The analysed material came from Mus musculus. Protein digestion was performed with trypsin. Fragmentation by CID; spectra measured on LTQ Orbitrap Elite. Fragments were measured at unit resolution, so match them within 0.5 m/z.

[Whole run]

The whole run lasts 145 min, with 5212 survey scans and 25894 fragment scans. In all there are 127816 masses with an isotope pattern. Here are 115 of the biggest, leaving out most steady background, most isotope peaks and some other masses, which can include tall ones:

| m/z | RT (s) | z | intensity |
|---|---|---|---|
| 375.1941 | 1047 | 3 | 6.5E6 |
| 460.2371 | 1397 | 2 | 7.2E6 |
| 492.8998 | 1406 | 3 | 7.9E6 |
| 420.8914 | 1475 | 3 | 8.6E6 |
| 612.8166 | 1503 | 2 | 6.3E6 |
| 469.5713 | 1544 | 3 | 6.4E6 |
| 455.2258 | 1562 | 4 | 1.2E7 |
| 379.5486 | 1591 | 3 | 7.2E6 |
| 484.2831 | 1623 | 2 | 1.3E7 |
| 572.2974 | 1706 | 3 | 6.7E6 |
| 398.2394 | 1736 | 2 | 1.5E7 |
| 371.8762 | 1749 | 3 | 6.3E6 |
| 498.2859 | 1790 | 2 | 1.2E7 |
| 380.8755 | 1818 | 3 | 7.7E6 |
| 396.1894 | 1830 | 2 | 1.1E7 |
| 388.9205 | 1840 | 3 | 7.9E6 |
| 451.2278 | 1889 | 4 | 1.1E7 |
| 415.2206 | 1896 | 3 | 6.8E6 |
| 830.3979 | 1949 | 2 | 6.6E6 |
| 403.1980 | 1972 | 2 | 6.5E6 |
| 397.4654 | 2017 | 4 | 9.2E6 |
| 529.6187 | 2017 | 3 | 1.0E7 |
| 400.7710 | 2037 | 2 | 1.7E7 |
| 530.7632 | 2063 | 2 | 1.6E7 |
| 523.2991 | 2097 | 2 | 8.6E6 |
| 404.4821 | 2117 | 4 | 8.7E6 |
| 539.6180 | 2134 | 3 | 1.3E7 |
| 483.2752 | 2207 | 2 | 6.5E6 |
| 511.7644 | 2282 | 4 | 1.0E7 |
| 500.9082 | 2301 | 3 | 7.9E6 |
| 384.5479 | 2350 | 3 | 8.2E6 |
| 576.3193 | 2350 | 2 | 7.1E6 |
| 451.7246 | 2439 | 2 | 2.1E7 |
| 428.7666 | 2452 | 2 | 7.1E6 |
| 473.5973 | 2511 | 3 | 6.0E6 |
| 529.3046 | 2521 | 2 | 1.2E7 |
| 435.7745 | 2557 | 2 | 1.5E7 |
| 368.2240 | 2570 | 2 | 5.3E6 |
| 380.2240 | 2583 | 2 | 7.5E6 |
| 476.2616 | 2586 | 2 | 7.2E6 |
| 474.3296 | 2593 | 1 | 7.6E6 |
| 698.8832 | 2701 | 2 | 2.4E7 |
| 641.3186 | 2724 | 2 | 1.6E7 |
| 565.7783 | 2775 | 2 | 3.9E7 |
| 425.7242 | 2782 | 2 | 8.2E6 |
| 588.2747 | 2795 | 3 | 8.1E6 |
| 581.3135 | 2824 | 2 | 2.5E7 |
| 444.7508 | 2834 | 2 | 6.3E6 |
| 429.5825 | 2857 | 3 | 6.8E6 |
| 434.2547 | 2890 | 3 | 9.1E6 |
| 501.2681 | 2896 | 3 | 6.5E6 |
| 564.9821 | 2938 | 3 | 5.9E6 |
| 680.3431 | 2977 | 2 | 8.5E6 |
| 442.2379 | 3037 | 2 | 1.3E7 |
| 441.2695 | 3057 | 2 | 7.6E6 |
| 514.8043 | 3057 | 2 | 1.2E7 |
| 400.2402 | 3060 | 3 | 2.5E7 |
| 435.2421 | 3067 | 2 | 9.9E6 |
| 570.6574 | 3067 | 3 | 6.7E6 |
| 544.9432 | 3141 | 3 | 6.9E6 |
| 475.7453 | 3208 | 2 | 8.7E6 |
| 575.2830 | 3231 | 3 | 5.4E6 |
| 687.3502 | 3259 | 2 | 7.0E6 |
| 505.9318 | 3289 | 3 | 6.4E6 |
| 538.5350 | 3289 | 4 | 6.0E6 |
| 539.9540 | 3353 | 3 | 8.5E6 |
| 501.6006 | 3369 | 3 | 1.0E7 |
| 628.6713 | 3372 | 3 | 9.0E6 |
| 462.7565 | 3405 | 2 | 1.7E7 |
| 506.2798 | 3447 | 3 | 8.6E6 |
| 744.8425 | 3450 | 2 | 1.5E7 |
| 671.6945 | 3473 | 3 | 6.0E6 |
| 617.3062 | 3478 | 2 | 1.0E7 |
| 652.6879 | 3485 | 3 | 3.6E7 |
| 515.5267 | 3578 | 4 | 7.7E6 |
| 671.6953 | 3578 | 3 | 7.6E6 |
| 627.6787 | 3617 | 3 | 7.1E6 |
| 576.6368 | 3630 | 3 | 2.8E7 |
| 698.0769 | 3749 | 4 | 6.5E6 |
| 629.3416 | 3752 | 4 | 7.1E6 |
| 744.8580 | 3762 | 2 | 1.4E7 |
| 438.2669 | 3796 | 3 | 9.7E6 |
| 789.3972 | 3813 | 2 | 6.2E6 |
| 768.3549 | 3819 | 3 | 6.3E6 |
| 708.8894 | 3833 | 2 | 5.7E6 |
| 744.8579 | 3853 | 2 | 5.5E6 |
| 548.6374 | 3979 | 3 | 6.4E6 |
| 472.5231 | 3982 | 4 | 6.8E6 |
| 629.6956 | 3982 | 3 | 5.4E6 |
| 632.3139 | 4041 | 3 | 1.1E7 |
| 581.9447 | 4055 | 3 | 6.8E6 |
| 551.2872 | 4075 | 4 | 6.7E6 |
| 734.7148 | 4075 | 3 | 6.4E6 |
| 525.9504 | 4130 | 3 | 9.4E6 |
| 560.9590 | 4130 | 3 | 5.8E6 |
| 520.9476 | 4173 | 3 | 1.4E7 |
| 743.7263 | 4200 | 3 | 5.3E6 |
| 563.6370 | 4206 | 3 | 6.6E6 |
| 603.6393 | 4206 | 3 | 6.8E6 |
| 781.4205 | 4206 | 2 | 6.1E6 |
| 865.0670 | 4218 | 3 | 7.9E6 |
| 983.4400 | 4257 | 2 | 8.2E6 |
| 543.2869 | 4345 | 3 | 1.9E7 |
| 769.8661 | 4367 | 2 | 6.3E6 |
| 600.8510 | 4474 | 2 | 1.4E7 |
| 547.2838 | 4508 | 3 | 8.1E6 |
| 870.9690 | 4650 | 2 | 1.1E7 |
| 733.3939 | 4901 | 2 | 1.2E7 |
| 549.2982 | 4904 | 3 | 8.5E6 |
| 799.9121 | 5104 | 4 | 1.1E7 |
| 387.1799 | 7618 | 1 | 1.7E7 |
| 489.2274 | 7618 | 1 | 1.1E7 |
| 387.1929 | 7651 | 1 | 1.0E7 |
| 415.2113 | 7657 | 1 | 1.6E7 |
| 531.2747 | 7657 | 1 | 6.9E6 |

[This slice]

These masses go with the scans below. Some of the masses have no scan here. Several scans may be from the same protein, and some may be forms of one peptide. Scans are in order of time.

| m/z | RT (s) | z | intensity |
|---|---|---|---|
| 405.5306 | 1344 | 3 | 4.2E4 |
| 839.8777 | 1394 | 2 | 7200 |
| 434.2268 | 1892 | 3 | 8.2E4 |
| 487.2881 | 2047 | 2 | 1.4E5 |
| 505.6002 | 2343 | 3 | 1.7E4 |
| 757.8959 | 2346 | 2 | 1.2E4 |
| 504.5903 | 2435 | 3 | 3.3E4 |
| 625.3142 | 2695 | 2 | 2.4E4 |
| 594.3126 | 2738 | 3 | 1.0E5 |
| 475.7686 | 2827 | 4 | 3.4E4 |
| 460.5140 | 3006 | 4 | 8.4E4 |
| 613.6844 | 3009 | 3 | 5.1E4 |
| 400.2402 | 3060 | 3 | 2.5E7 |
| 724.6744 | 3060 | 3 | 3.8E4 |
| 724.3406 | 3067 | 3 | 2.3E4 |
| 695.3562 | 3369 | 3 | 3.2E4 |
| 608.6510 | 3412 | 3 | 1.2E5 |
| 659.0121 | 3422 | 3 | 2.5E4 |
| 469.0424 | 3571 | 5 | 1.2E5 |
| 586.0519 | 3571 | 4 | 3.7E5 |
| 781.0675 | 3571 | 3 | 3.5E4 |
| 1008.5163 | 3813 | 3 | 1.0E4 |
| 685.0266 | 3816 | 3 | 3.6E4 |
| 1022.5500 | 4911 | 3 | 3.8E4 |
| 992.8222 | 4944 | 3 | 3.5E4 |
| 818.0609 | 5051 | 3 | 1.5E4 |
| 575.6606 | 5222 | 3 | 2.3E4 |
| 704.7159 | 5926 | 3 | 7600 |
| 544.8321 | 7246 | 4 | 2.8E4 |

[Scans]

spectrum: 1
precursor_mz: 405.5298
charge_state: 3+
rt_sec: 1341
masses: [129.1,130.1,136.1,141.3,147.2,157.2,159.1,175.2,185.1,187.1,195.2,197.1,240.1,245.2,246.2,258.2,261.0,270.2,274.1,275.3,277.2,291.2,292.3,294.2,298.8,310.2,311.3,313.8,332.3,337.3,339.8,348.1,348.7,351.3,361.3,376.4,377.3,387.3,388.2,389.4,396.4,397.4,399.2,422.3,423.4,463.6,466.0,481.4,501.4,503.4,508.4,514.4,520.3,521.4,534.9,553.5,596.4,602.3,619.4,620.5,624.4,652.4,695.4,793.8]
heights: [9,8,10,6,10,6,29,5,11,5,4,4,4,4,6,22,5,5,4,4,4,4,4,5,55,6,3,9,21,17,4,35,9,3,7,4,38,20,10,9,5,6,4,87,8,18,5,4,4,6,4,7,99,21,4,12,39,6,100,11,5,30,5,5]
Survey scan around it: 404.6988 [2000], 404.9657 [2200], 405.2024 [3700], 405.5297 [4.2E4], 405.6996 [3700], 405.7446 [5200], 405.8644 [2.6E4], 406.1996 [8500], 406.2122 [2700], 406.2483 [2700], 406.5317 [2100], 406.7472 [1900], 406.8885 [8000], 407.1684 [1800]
Labelled peaks:
147.2	y1 +K
294.2	y2 +F
422.3	y3 +K
624.4	y5 +SN[+0.9840]
695.4	y6 +A
348.1	y6^2+
187.1	b2 +SV
520.3	b5 +GEM[+15.9949]
534.9	b10^2+
129.1	y1-H2O
159.1	a2
423.4	y3 13C
521.4	b5 13C
Proposed peptides:
* SVGEM[+15.9949]ASN[+0.9840]KFK - medium

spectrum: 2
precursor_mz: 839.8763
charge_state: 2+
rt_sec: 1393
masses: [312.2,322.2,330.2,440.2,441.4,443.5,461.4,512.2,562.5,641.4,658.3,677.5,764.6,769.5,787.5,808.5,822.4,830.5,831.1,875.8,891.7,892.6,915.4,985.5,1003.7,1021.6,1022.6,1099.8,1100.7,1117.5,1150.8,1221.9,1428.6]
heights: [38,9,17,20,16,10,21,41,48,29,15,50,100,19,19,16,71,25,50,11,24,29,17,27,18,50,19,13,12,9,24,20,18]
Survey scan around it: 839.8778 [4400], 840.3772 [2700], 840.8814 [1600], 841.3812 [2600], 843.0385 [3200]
Labelled peaks:
461.4	y4
562.5	y5 +T
677.5	y6 +N[+0.9840]
764.6	y7 +S
892.6	y8 +Q
1021.6	y9 +E
1150.8	y10 +E
658.3	b6
787.5	b7 +E
915.4	b8 +Q
1117.5	b10 +SN[+0.9840]
312.2	b3-NH3
440.2	b4-H2O
641.4	b6-NH3
769.5	b7-H2O
985.5	b9-NH3
1428.6	b13-NH3
831.1	precursor-H2O^2+
1022.6	y9 13C
Proposed peptides:
* QAEEAEEQSN[+0.9840]TNLSK - high

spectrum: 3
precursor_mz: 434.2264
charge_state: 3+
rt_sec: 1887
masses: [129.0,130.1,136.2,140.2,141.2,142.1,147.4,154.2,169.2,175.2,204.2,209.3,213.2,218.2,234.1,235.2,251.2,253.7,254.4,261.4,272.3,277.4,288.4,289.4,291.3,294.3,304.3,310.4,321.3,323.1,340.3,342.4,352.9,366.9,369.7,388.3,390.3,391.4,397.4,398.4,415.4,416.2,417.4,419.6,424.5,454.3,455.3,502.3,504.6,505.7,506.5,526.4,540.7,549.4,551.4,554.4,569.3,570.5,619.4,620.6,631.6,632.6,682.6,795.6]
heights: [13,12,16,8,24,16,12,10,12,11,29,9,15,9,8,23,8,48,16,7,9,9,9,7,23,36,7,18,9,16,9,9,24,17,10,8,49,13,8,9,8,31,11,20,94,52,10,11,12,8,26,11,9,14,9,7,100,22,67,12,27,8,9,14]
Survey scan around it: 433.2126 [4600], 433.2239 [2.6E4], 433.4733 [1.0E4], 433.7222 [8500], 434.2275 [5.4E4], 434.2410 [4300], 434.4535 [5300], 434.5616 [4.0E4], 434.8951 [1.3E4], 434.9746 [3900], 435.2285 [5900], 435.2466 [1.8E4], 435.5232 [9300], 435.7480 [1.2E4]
Labelled peaks:
147.4	y1 +K
204.2	y2 +G
291.3	y3 +S
390.3	y4 +V
795.6	y8
398.4	y8^2+
253.7	b4^2+
549.4	b10^2+
388.3	b3-NH3
277.4	b2 or y5^2+
136.2	immonium Y
391.4	y4 13C
Proposed peptides:
* EM[+15.9949]KTGGKYVSGK - fairly high

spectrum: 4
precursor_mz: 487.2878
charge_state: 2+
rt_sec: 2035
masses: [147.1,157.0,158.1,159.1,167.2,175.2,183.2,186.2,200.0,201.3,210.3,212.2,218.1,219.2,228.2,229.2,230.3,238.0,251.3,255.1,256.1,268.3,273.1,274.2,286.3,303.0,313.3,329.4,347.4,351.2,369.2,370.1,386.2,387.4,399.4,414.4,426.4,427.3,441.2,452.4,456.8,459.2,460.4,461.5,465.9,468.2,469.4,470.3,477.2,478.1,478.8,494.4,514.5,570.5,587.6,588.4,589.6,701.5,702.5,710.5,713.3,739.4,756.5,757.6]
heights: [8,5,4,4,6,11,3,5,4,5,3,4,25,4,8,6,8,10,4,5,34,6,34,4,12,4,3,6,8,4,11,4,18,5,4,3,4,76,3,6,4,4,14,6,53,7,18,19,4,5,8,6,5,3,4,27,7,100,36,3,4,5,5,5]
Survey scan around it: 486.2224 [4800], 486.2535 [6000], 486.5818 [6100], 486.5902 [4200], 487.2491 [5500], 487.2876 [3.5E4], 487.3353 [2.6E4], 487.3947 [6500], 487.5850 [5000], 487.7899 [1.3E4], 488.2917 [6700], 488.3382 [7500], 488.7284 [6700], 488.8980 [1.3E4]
Labelled peaks:
147.1	y1 +K
218.1	y2 +A
347.4	y3 +E
460.4	y4 +L
588.4	y5 +Q
701.5	y6 +I
273.1	b2 +[+43.0058]-TK
386.2	b3 +I
514.5	b4 +Q
756.5	b6 +LE
255.1	b2-H2O
256.1	b2-NH3
369.2	b3-NH3
739.4	b6-NH3
589.6	y5 13C
702.5	y6 13C
Proposed peptides:
* [+43.0058]-TKIQLEAK - low
* TK[+43.0058]IQLEAK - very low
These differ only in where the modification sits.

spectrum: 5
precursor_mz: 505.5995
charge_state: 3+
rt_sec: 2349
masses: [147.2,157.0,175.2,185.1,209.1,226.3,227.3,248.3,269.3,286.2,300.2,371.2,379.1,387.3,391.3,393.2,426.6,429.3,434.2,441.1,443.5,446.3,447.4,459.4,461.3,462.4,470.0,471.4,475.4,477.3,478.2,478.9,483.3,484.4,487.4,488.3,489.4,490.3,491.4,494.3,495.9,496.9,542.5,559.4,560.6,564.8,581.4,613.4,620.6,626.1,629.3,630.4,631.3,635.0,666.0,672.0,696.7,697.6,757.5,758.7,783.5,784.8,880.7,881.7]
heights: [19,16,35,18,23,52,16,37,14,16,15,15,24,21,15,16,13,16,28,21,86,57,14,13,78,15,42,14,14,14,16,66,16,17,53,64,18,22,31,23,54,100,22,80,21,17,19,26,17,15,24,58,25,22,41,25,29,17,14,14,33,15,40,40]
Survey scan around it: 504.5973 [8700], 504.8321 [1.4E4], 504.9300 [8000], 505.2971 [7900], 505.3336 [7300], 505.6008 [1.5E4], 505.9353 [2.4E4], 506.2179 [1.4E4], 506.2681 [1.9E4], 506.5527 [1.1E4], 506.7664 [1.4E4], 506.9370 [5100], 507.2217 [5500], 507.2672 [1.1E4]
Labelled peaks:
147.2	y1 +K
446.3	y3 +QK[+43.0058]
559.4	y4 +L
630.4	y5 +A
371.2	b3 +QLE
629.3	b5 +EE
757.5	b6 +Q
379.1	b6^2+
443.5	b7^2+ +Q
478.9	b8^2+ +A
300.2	y2-H2O
429.3	y3-NH3
613.4	y5-NH3
483.3	b4-NH3
470.0	b8-H2O^2+
447.4	y3 13C
560.6	y4 13C
631.3	y5 13C
Proposed peptides:
* QLEEEQQALQK[+43.0058]K - fairly high
* QLEEEQQALQKK[+43.0058] - very low
These differ only in where the modification sits.

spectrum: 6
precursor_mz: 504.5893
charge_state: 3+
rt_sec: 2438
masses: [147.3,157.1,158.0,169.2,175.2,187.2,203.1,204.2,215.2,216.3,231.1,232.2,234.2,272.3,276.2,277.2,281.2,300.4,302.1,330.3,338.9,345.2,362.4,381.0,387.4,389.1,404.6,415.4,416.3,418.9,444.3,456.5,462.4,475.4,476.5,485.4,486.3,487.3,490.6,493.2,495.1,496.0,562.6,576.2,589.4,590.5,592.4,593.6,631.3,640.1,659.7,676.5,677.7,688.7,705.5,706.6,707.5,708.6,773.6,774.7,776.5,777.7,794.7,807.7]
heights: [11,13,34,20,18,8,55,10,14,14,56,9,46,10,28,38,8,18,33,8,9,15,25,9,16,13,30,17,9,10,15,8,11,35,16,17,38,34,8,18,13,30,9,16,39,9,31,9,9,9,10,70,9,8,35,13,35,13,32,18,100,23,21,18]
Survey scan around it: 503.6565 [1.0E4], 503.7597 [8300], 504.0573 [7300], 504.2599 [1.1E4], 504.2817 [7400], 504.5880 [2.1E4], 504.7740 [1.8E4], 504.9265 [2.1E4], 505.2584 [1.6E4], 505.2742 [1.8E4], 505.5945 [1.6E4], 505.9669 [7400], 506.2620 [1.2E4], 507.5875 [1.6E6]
Labelled peaks:
147.3	y1 +K
234.2	y2 +S
362.4	y3 +Q
475.4	y4 +L
589.4	y5 +N
676.5	y6 +S
338.9	y6^2+
404.6	y7^2+ +M
300.4	b2 +K[+43.0058]K
215.2	b3^2+ +E
705.5	b5 +FE
418.9	b6^2+ +M
462.4	b7^2+ +S
640.1	b10^2+ +NLQ
216.3	y2-H2O
272.3	a2
590.5	y5 13C
677.7	y6 13C
706.6	b5 13C
Proposed peptides:
* K[+43.0058]KEFEMSNLQSK - low
* KK[+43.0058]EFEMSNLQSK - very low
* [+43.0058]-KKEFEMSNLQSK - very low
These differ only in where the modification sits.

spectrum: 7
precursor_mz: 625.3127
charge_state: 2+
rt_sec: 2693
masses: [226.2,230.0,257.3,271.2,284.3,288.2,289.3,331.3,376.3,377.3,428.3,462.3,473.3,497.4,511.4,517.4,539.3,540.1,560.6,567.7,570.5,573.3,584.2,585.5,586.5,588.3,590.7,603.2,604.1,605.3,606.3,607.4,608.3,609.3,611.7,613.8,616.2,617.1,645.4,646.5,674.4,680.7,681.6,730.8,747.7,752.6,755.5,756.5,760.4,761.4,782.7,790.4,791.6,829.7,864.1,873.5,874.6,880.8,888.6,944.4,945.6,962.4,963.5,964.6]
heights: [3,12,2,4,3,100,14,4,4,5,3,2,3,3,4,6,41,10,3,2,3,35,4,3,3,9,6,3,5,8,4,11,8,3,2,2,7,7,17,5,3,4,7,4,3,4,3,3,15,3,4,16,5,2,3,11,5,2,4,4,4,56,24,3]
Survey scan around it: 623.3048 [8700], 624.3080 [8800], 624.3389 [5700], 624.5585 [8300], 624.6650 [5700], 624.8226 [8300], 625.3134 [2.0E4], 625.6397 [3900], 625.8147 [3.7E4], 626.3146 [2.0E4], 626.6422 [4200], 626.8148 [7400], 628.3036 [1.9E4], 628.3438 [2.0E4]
Labelled peaks:
288.2	y2 +LR
645.4	y5 +KND
760.4	y6 +D
873.5	y7 +I
539.3	y9^2+ +GF
230.0	b2 +[+57.0215]-DG
377.3	b3 +F
605.3	b5 +ID
962.4	b8 +KND
271.2	y2-NH3
944.4	b8-H2O
462.3	a4
606.3	b5 13C
646.5	y5 13C
761.4	y6 13C
874.6	y7 13C
963.5	b8 13C
Proposed peptides:
* [+57.0215]-DGFIDKNDLR - low
* D[+57.0215]GFIDKNDLR - very low
These differ only in where the modification sits.

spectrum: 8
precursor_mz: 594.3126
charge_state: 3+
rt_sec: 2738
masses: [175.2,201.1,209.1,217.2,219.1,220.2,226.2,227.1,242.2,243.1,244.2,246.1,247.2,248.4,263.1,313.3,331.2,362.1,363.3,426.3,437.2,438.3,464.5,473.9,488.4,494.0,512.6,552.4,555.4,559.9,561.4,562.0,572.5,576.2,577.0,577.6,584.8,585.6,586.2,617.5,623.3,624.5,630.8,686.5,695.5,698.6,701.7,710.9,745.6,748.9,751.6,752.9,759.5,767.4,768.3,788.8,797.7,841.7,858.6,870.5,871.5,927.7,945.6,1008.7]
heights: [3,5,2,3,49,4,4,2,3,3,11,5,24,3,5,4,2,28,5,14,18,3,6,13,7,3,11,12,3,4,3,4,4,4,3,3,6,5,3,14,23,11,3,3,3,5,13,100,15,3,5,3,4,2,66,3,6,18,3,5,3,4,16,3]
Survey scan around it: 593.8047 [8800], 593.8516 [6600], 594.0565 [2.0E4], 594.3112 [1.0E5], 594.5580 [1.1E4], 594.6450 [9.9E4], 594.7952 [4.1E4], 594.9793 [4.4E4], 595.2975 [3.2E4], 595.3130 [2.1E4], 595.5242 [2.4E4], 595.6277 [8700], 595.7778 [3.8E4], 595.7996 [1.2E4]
Labelled peaks:
175.2	y1 +R
437.2	y3 +YV
552.4	y4 +D
623.3	y5 +A
710.9	y13^2+
473.9	y13^3+
768.3	y14^2+ +D
512.6	y14^3+
841.7	y15^2+ +F
247.2	b2 +VF
362.1	b3 +D
745.6	b14-H2O^2+
219.1	a2
363.3	b3 13C
438.3	y3 13C
624.5	y5 13C
Proposed peptides:
* VFDPEGKGSLKADYVR - high

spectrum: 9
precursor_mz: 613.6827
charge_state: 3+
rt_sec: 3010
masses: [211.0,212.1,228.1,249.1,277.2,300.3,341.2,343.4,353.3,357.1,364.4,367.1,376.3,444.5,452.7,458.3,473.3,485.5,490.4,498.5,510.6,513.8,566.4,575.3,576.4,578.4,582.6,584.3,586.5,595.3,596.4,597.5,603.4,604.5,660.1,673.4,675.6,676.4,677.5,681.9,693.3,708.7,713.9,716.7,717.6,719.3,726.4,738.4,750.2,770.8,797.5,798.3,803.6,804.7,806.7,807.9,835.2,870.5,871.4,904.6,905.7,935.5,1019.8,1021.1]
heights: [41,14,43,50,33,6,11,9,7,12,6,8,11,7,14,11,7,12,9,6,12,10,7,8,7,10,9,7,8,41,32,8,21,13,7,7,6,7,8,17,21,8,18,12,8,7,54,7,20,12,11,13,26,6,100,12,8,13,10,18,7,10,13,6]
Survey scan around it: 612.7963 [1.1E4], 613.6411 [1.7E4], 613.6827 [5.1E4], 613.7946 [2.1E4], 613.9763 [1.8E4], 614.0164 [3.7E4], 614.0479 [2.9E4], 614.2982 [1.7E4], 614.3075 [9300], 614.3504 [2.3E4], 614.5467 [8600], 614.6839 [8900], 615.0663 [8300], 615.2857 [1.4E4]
Labelled peaks:
376.3	y3 +TKK
490.4	y4 +N
603.4	y5 +I
803.6	y7 +SL
904.6	y8 +T
510.6	y9^2+ +N[+0.9840]
693.3	y12^2+ +HTQ
750.2	y13^2+ +L
806.7	y14^2+ +L
870.5	y15^2+ +Q
228.1	b2 +VQ
341.2	b3 +L
935.5	b8
473.3	y4-NH3
797.5	y14-H2O^2+
804.7	y7 13C
905.7	y8 13C
Proposed peptides:
* VQLLHTQN[+0.9840]TSLINTKK - fairly high

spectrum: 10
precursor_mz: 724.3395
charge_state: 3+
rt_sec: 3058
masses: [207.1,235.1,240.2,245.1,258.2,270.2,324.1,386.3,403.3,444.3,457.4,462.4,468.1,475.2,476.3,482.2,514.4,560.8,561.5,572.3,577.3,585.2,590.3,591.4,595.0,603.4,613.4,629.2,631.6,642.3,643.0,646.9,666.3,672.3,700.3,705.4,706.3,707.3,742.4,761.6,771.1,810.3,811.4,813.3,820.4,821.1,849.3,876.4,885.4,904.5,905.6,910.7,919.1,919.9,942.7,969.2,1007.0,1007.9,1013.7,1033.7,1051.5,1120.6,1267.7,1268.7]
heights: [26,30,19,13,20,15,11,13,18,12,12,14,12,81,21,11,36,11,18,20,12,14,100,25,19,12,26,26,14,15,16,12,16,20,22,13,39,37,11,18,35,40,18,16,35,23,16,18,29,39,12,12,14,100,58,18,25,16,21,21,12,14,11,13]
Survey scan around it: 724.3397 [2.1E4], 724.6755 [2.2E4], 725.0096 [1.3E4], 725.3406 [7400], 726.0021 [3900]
Labelled peaks:
475.2	y4
590.3	y5 +D
904.5	y8 +SVK
1033.7	y9 +E
1120.6	y10 +S
642.3	y11^2+ +Y
706.3	y12^2+ +K
771.1	y13^2+ +E
514.4	y13^3+
820.4	y14^2+ +V
885.4	y15^2+ +E
942.7	y16^2+ +D
1007.0	y17^2+ +E
403.3	b4
1051.5	b9
1267.7	b11 +SE
849.3	b15^2+
258.2	y2-H2O
572.3	y5-H2O
700.3	y6-H2O
560.8	y10^2+ or b10-H2O^2+
476.3	y4 13C
591.4	y5 13C
905.6	y8 13C
Proposed peptides:
* GTEDEVEKYSESVKDAQEK - high

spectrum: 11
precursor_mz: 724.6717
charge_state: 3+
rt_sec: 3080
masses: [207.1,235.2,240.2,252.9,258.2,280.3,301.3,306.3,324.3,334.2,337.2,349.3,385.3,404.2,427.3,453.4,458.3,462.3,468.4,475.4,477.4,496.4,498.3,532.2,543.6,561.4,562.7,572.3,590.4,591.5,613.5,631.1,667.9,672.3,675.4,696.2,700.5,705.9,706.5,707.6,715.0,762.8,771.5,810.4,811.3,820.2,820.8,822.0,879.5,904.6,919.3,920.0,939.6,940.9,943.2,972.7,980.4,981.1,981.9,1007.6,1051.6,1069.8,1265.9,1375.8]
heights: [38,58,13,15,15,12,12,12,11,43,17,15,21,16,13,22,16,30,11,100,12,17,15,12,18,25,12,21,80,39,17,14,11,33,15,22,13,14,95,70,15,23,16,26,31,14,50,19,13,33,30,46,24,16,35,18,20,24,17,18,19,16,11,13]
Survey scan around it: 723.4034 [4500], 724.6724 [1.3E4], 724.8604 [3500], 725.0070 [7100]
Labelled peaks:
404.2	y3 +QEK
475.4	y4 +A
590.4	y5 +D
904.6	y8 +SVK
706.5	y12^2+
820.8	y14^2+ +VE
532.2	b5
1051.6	b9
258.2	y2-H2O
458.3	y4-NH3
572.3	y5-H2O
700.5	y6-H2O
385.3	b4-H2O
939.6	b17-H2O^2+
591.5	y5 13C
Proposed peptides:
* GTEDEVEKYSESVKDAQEK via the M+1 peak - very low

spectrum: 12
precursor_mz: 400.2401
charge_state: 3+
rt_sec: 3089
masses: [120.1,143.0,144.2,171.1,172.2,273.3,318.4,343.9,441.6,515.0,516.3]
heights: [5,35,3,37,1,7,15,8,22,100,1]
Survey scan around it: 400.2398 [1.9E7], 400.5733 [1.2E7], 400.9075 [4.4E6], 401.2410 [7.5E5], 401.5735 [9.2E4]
Labelled peaks:
515.0	y8^2+
343.9	y8^3+
171.1	b2 +GL
143.0	a2
Proposed peptides:
* GLNRIQTQIR - low

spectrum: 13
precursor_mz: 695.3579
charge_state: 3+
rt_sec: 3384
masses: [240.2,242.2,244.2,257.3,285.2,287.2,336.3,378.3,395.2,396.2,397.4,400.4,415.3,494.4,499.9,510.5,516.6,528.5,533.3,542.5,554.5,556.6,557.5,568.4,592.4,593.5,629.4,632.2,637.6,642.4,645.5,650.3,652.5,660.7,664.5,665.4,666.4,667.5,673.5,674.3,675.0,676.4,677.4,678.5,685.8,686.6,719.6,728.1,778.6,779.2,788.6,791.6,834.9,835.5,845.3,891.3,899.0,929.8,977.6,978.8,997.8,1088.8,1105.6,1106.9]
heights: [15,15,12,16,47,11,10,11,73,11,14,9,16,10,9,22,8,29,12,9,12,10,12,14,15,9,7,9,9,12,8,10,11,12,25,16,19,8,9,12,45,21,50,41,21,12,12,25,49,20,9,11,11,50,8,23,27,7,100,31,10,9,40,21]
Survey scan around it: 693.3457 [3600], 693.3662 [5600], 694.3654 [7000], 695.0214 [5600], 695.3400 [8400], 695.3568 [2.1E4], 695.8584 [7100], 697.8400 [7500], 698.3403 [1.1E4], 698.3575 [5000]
Labelled peaks:
336.3	y5^2+
400.4	y6^2+ +K
728.1	y12^2+
778.6	y13^2+ +T
834.9	y14^2+ +L
899.0	y15^2+ +Q
287.2	b3 +TGQ
415.3	b4 +Q
629.4	b6 +LT
845.3	b8 +SE
592.4	b11^2+ +QLP
Proposed peptides:
* TGQQLTSEQLPTKEGYFR via the M+1 peak - low

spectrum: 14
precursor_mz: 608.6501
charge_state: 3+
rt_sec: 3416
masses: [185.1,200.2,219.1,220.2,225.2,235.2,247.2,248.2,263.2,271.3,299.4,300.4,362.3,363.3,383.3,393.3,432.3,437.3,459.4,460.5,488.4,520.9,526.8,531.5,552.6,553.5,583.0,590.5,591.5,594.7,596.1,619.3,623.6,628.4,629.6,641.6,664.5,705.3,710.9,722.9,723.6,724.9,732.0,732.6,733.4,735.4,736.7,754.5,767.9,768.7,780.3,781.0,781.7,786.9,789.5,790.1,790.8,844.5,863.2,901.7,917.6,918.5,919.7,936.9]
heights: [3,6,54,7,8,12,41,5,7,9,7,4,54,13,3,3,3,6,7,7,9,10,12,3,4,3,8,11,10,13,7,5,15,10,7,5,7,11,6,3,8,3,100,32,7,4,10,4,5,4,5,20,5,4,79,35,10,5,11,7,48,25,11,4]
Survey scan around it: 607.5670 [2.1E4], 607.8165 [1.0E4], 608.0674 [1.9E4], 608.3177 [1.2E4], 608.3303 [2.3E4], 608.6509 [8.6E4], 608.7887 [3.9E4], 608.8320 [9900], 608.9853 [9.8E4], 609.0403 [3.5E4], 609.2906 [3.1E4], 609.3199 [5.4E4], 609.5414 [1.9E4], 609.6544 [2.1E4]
Compared with scan 8, the neutral mass is about 43.01 Da heavier. Shared peaks include scan 8's b2, b3, y4 and y5. Moved by the same mass, divided by the ion's charge: that scan's y13^2+ to 732.0, y13^3+ to 488.4, y14^2+ to 789.5, y14^3+ to 526.8, y15^2+ to 863.2.
Labelled peaks:
552.6	y4
623.6	y5 +A
590.5	y10^2+
619.3	y11^2+ +G
732.0	y13^2+ +PE
488.4	y13^3+
789.5	y14^2+ +D
526.8	y14^3+
863.2	y15^2+ +F
247.2	b2 +VF
362.3	b3 +D
459.4	b4 +P
219.1	a2 or y3^2+
363.3	b3 13C
Proposed peptides:
* VFDPEGK[+43.0058]GSLKADYVR - medium
* VFDPEGKGSLK[+43.0058]ADYVR - very low
These differ only in where the modification sits.

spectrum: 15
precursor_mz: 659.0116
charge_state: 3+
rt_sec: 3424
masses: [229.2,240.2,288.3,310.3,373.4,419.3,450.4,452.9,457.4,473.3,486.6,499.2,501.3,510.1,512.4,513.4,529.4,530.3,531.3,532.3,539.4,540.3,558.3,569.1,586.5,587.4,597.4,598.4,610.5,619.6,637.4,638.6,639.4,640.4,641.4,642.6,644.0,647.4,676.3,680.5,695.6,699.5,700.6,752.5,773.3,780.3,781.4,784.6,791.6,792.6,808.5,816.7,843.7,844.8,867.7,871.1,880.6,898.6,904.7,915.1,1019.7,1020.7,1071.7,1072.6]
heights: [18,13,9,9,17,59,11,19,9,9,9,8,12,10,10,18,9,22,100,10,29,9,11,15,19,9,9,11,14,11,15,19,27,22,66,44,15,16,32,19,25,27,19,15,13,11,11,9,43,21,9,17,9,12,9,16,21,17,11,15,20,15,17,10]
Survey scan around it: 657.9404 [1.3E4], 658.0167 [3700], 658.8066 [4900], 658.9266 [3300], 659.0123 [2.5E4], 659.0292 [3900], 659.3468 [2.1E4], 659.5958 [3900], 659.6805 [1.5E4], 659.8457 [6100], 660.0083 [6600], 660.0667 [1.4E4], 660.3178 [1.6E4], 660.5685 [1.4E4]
Labelled peaks:
310.3	y2 +YK
539.4	y4 +TQ
676.3	y5 +H
791.6	y6 +D
904.7	y7 +I
1019.7	y8 +D
695.6	y12^2+
880.6	y15^2+ +EKL
473.3	b4
586.5	b5 +L
699.5	b6 +L
843.7	b8 +GS
1071.7	b10 +ID
641.4	b12-H2O^2+
915.1	b16^2+ or y16-H2O^2+
540.3	y4 13C
587.4	b5 13C
792.6	y6 13C
1020.7	y8 13C
1072.6	b10 13C
Proposed peptides:
* [+57.0215]-ASEKLLGSIDIDHTQYK - low
* ASEK[+57.0215]LLGSIDIDHTQYK - very low
These differ only in where the modification sits.

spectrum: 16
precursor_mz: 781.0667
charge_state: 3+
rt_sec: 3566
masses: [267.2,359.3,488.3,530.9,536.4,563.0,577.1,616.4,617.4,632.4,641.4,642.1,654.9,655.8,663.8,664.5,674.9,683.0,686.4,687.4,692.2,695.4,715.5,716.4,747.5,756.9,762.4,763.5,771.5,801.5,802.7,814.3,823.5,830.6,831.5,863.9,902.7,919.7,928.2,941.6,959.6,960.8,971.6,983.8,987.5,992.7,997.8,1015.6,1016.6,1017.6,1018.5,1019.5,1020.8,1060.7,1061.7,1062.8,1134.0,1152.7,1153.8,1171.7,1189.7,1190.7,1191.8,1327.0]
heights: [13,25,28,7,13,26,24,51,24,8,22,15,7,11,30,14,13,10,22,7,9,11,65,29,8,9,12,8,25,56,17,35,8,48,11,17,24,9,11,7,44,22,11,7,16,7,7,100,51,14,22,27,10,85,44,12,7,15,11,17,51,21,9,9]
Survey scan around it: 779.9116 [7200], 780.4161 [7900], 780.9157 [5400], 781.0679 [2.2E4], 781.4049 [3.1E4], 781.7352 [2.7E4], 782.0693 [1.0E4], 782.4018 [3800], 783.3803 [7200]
Labelled peaks:
359.3	y3 +AIR
488.3	y4 +E
616.4	y5 +K
715.5	y6 +V
830.6	y7 +D
959.6	y8 +E
1060.7	y9 +T
530.9	y9^2+
1189.7	y10 +E
663.8	y11^2+ +H
686.4	b6
801.5	b7 +D
902.7	b8 +T
1015.6	b9 +L
1152.7	b10 +H
577.1	b10^2+
641.4	b11^2+ +E
692.2	b12^2+ +T
814.3	b14^2+ +ED
863.9	b15^2+ +V
941.6	y8-H2O
1171.7	y10-H2O
654.9	y11-H2O^2+
632.4	b11-H2O^2+
683.0	b12-H2O^2+
747.5	b13-H2O^2+
1018.5	b18-H2O^2+
617.4	y5 13C
687.4	b6 13C
716.4	y6 13C
831.5	y7 13C
960.8	y8 13C
1016.6	b9 13C
1061.7	y9 13C
1153.8	b10 13C
1190.7	y10 13C
Proposed peptides:
* LGLMRDDTLHETEDVKEAIR - high

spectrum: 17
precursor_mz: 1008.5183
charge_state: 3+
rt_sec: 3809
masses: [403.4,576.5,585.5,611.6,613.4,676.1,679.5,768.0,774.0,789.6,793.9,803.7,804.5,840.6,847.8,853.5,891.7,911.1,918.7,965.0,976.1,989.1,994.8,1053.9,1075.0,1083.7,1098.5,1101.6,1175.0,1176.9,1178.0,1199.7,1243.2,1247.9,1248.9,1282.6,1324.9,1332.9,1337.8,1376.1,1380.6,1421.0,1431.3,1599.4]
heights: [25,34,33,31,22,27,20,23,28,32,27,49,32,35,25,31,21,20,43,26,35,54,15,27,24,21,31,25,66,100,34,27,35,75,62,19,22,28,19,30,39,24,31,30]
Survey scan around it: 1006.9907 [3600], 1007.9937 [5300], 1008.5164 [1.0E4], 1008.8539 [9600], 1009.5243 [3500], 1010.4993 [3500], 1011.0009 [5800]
Labelled peaks:
576.5	y5
803.7	y7 +KV
918.7	y8 +D
1176.9	y10 +EE
1247.9	y11 +A
611.6	y16^3+
1421.0	b12
989.1	b17^2+
1053.9	b18^2+ +E
1175.0	b20^2+ +DK
804.5	y7 13C
1178.0	y10 13C
1248.9	y11 13C
Proposed peptides:
* [+57.0215]-KALQEAHQQTLDDLQAEEDKVNTLTK - very low
* K[+57.0215]ALQEAHQQTLDDLQAEEDKVNTLTK - very low
* KALQEAH[+57.0215]QQTLDDLQAEEDKVNTLTK - very low
These differ only in where the modification sits.

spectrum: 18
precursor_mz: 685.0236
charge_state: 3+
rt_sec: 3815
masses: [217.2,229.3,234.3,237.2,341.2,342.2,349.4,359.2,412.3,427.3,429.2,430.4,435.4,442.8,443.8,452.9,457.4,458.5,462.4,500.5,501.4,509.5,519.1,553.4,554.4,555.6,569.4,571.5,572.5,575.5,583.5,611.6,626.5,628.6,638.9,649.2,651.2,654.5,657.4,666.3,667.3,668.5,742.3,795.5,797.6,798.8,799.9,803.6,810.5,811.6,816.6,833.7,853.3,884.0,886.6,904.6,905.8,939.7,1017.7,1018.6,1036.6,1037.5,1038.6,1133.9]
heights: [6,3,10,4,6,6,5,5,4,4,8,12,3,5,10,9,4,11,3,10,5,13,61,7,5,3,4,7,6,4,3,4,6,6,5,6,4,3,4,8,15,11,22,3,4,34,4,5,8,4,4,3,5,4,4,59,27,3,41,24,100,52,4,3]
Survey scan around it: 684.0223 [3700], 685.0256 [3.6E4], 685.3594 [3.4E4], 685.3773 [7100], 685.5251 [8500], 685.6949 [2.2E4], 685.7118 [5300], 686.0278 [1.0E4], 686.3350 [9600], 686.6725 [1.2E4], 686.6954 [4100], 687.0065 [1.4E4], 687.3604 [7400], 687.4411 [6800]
Labelled peaks:
234.3	y2 +SK
462.4	y4 +ID
810.5	y7 +GQY
1036.6	y9 +PE
519.1	y9^2+
575.5	y10^2+ +I
654.5	y12^2+ +SA
803.6	y15^2+ +LNA
904.6	b8
452.9	b8^2+
1017.7	b9 +I
509.5	b9^2+
217.2	y2-NH3
430.4	b3-H2O
816.6	b7-NH3
886.6	b8-H2O
443.8	b8-H2O^2+
500.5	b9-H2O^2+
811.6	y7 13C
905.8	b8 13C
1018.6	b9 13C
1037.5	y9 13C
Proposed peptides:
* [+57.0215]-YKVLNASAIPEGQYIDSK - low
* YK[+57.0215]VLNASAIPEGQYIDSK - very low
These differ only in where the modification sits.

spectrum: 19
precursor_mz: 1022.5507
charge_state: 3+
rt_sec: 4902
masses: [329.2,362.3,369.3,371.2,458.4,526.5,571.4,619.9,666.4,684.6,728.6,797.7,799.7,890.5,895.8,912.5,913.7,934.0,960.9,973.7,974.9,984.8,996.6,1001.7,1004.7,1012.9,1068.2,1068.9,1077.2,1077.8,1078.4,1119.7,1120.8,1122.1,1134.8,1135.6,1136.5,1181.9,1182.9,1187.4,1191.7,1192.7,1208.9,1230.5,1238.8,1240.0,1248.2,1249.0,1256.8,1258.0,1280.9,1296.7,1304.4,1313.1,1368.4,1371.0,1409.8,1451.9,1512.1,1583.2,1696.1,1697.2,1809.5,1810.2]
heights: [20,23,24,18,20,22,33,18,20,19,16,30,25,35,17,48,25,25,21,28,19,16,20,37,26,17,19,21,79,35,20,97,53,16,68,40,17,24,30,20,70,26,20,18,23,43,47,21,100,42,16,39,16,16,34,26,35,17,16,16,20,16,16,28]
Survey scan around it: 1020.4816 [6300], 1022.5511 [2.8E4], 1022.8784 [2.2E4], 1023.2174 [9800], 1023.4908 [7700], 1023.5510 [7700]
Labelled peaks:
362.3	y3 +NTK
890.5	y8
1119.7	y10 +TQ
1256.8	y11 +H
934.0	y16^2+
1077.8	y19^2+ +ASE
1135.6	y20^2+ +D
1191.7	y21^2+ +L
1248.2	y22^2+ +L
1313.1	y23^2+ +E
571.4	b5
684.6	b6 +L
912.5	b8 +LD
1810.2	b16
1240.0	b22^2+
1409.8	b25^2+ +LIN
458.4	y4-NH3
1238.8	y11-H2O
1068.9	y19-H2O^2+
1182.9	y21-H2O^2+
1187.4	b21-H2O^2+
666.4	b6-H2O or y17^3+
797.7	b7 or y14-H2O^2+
913.7	b8 13C
1120.8	y10 13C
1258.0	y11 13C
Proposed peptides:
* IAEQELLDASERVQ[+0.9840]LLHTQNTSLINTK - very low
* IAEQELLDASER[+0.9840]VQLLHTQNTSLINTK - very low
* IAEQELLDASERVQLLHTQ[+0.9840]NTSLINTK - very low
* IAEQELLDASERVQLLHTQNTSLINTK via the M+1 peak - very low

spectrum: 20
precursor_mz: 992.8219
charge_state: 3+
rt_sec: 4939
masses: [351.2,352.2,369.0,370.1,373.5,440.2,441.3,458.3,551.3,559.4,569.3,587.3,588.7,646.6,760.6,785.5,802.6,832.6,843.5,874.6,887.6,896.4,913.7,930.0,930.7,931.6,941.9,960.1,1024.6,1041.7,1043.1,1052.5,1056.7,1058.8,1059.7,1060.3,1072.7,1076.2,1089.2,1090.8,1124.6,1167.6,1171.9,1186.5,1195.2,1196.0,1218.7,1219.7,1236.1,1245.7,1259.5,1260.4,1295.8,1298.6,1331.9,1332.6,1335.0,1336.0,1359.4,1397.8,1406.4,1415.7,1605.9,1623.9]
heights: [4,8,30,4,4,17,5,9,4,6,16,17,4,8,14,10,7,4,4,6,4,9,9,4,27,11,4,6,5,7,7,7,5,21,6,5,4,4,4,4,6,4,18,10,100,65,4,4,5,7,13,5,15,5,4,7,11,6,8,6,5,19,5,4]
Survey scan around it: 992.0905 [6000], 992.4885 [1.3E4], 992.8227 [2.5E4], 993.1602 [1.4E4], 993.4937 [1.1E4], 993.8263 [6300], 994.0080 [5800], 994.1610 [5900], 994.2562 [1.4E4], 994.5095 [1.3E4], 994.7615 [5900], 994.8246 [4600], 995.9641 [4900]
Labelled peaks:
373.5	y3 +LLK
646.6	y6 +SAD
760.6	y7 +N
930.7	y9 +GL
1058.8	y10 +Q
1171.9	y11 +L
1335.0	y12 +Y
896.4	y17^2+
1089.2	y21^2+
1195.2	y23^2+ +PD
458.3	b4
587.3	b5 +E
913.7	y9-NH3
1041.7	y10-NH3
1186.5	y23-H2O^2+
569.3	b5-H2O
1167.6	b11-H2O
1623.9	b16-H2O
1406.4	b27-H2O^2+
931.6	y9 13C
1059.7	y10 13C
1336.0	y12 13C
Proposed peptides:
* EEQAEPDGTEVADKAAYLQGLNSADLLK via the M+1 peak - fairly high

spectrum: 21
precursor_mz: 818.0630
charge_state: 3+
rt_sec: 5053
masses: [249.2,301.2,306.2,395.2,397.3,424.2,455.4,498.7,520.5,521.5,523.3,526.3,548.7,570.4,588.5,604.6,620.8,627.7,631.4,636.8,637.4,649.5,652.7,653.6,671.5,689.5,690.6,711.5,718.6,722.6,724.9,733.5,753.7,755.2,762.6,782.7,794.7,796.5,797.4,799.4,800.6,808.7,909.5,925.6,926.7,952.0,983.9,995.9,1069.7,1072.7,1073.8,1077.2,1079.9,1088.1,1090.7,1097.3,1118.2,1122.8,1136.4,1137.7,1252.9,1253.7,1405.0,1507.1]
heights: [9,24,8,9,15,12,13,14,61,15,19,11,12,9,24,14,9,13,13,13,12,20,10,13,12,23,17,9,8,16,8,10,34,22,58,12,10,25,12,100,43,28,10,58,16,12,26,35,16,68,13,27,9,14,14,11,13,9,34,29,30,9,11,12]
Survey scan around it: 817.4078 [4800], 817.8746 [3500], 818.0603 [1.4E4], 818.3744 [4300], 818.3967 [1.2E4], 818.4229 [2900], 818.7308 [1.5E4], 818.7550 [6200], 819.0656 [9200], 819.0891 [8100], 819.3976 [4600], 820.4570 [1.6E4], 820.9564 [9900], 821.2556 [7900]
Labelled peaks:
520.5	y4
649.5	y5 +E
762.6	y6 +L
925.6	y7 +Y
1072.7	y8 +F
983.9	y15^2+
301.2	b2 +[+57.0215]-DQ
588.5	b4 +WT
1137.7	b8
1252.9	b9 +D
1097.3	b16^2+
570.4	b4-H2O
521.5	y4 13C
926.7	y7 13C
1073.8	y8 13C
1253.7	b9 13C
Proposed peptides:
* [+57.0215]-DQWTKYEEDKFYLEPYLK - low
* D[+57.0215]QWTKYEEDKFYLEPYLK - very low
These differ only in where the modification sits.

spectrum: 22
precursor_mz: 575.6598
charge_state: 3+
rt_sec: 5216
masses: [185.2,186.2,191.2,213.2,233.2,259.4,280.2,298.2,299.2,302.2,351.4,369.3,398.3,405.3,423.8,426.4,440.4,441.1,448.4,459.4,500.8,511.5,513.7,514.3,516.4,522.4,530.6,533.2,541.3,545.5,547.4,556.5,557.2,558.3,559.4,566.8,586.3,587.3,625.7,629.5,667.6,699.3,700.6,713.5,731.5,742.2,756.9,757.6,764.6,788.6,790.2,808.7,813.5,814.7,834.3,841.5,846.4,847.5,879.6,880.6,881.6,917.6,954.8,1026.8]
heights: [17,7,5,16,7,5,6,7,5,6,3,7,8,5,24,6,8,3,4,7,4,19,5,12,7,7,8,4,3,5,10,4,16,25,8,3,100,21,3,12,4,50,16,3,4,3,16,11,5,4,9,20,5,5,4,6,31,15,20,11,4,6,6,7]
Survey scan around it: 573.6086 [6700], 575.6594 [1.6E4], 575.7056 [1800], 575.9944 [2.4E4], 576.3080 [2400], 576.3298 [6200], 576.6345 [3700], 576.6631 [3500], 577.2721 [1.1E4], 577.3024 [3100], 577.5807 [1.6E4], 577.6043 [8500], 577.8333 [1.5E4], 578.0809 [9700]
Labelled peaks:
586.3	y4
699.3	y5 +L
846.4	y6 +F
423.8	y6^2+
459.4	y7^2+ +A
756.9	y13^2+
813.5	y14^2+ +L
213.2	b2 +VL
398.3	b4 +GK
511.5	b5 +L
808.7	b8 +PSL
879.6	b9 +A
440.4	b9^2+
1026.8	b10 +F
790.2	b14^2+
185.2	a2
587.3	y4 13C
847.5	y6 13C
880.6	b9 13C
Proposed peptides:
* VLGKLPSLAFLYM[+15.9949]EK - high

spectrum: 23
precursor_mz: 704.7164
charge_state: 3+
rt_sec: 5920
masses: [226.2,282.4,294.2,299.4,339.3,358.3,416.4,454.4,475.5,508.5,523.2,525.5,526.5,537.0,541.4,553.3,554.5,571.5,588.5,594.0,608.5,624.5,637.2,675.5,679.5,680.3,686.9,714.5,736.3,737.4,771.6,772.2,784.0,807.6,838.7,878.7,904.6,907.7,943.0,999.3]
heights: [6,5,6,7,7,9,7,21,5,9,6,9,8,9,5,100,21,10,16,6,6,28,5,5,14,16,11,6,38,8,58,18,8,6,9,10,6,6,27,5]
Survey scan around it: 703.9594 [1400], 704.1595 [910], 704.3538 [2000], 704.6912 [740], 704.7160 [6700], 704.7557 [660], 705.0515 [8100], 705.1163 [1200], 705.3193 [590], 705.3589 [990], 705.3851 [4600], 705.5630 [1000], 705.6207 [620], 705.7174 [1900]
Labelled peaks:
416.4	y4
588.5	y6 +GD
537.0	y10^2+
679.5	y13^2+ +TAL
736.3	y14^2+ +I
771.6	y15^2+ +A
943.0	y18^2+ +ENV
358.3	b3 +EVE
571.5	b5 +NV
454.4	b4-H2O
553.3	b5-H2O
624.5	b6-H2O
838.7	b8-H2O
554.5	b5-H2O 13C
Proposed peptides:
* EVENVAITALEGLK[+57.0215]GDLAGR - very low
* EVENVAITALE[+57.0215]GLKGDLAGR - very low
These differ only in where the modification sits.

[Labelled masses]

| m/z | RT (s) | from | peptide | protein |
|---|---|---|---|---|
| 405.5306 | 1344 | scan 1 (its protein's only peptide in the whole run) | SVGEM[+15.9949]ASN[+0.9840]KFK (uncertain) | Pde4c, if the peptide is right (rests on one peptide) |
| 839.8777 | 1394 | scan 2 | QAEEAEEQSN[+0.9840]TNLSK | Myh2 |
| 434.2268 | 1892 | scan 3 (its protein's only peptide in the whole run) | EM[+15.9949]KTGGKYVSGK | Btbd8 (rests on one peptide) |
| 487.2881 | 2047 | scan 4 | [+43.0058]-TKIQLEAK (site uncertain) | Myh2 (or a close relative) |
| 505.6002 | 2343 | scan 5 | QLEEEQQALQK[+43.0058]K (site uncertain) | Tpm2 |
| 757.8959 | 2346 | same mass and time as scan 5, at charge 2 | QLEEEQQALQK[+43.0058]K (site uncertain) | Tpm2 |
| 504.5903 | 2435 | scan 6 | K[+43.0058]KEFEMSNLQSK (site uncertain) | Myh2 (or a close relative) |
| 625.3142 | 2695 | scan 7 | [+57.0215]-DGFIDKNDLR (uncertain) | Myl2, if the peptide is right |
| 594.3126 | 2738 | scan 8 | VFDPEGKGSLKADYVR | Myl2 |
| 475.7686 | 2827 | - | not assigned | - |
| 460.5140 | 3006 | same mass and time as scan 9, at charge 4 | VQLLHTQN[+0.9840]TSLINTKK | Myh2 (or a close relative) |
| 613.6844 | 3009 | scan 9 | VQLLHTQN[+0.9840]TSLINTKK | Myh2 (or a close relative) |
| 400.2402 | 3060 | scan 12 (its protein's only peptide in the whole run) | GLNRIQTQIR (only a guess) | Atp2b2 (or a close relative), if the peptide is right (rests on one peptide) |
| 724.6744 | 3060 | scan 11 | GTEDEVEKYSESVKDAQEK via the M+1 peak (only a guess) | Tpm2, if the peptide is right |
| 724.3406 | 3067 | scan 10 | GTEDEVEKYSESVKDAQEK | Tpm2 |
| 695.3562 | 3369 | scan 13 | TGQQLTSEQLPTKEGYFR via the M+1 peak (only a guess) | - |
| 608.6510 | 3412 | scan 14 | VFDPEGK[+43.0058]GSLKADYVR (site uncertain) | Myl2 |
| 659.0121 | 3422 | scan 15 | [+57.0215]-ASEKLLGSIDIDHTQYK (uncertain) | Myh2 (or a close relative), if the peptide is right |
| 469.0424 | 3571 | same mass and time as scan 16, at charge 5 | LGLMRDDTLHETEDVKEAIR | Uqcrb |
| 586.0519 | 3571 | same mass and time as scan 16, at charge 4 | LGLMRDDTLHETEDVKEAIR | Uqcrb |
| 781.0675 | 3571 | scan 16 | LGLMRDDTLHETEDVKEAIR | Uqcrb |
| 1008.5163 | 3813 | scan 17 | [+57.0215]-KALQEAHQQTLDDLQAEEDKVNTLTK (only a guess) | Myh2 (or a close relative), if the peptide is right |
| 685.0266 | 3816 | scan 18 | [+57.0215]-YKVLNASAIPEGQYIDSK (uncertain) | Myh2, if the peptide is right |
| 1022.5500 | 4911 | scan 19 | IAEQELLDASERVQ[+0.9840]LLHTQNTSLINTK (only a guess) | Myh2 (or a close relative), if the peptide is right |
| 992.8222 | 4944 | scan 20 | EEQAEPDGTEVADKAAYLQGLNSADLLK via the M+1 peak | Myh2 |
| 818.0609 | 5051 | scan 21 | [+57.0215]-DQWTKYEEDKFYLEPYLK (uncertain) | Uqcrb, if the peptide is right |
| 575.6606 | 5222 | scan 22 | VLGKLPSLAFLYM[+15.9949]EK | Prelp |
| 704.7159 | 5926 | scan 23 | EVENVAITALEGLK[+57.0215]GDLAGR (only a guess) | Ckmt2, if the peptide is right |
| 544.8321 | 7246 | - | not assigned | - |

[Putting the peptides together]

- Scans 2, 4, 6, 9 and 20: 5 peptides of Myosin-2 (Myh2, G3UW82). These scans cover residues 373-400, 918-925, 1089-1100, 1720-1735 and 1888-1902 of its 1942 residues. 3 of the peptides could also come from a close relative. Scans 15, 17, 18 and 19 may belong here too.
- Scans 5 and 10: 2 peptides of Tropomyosin beta chain (Tpm2, P58774). These scans cover residues 38-49 and 52-70 of its 284 residues. Scan 11 may belong here too.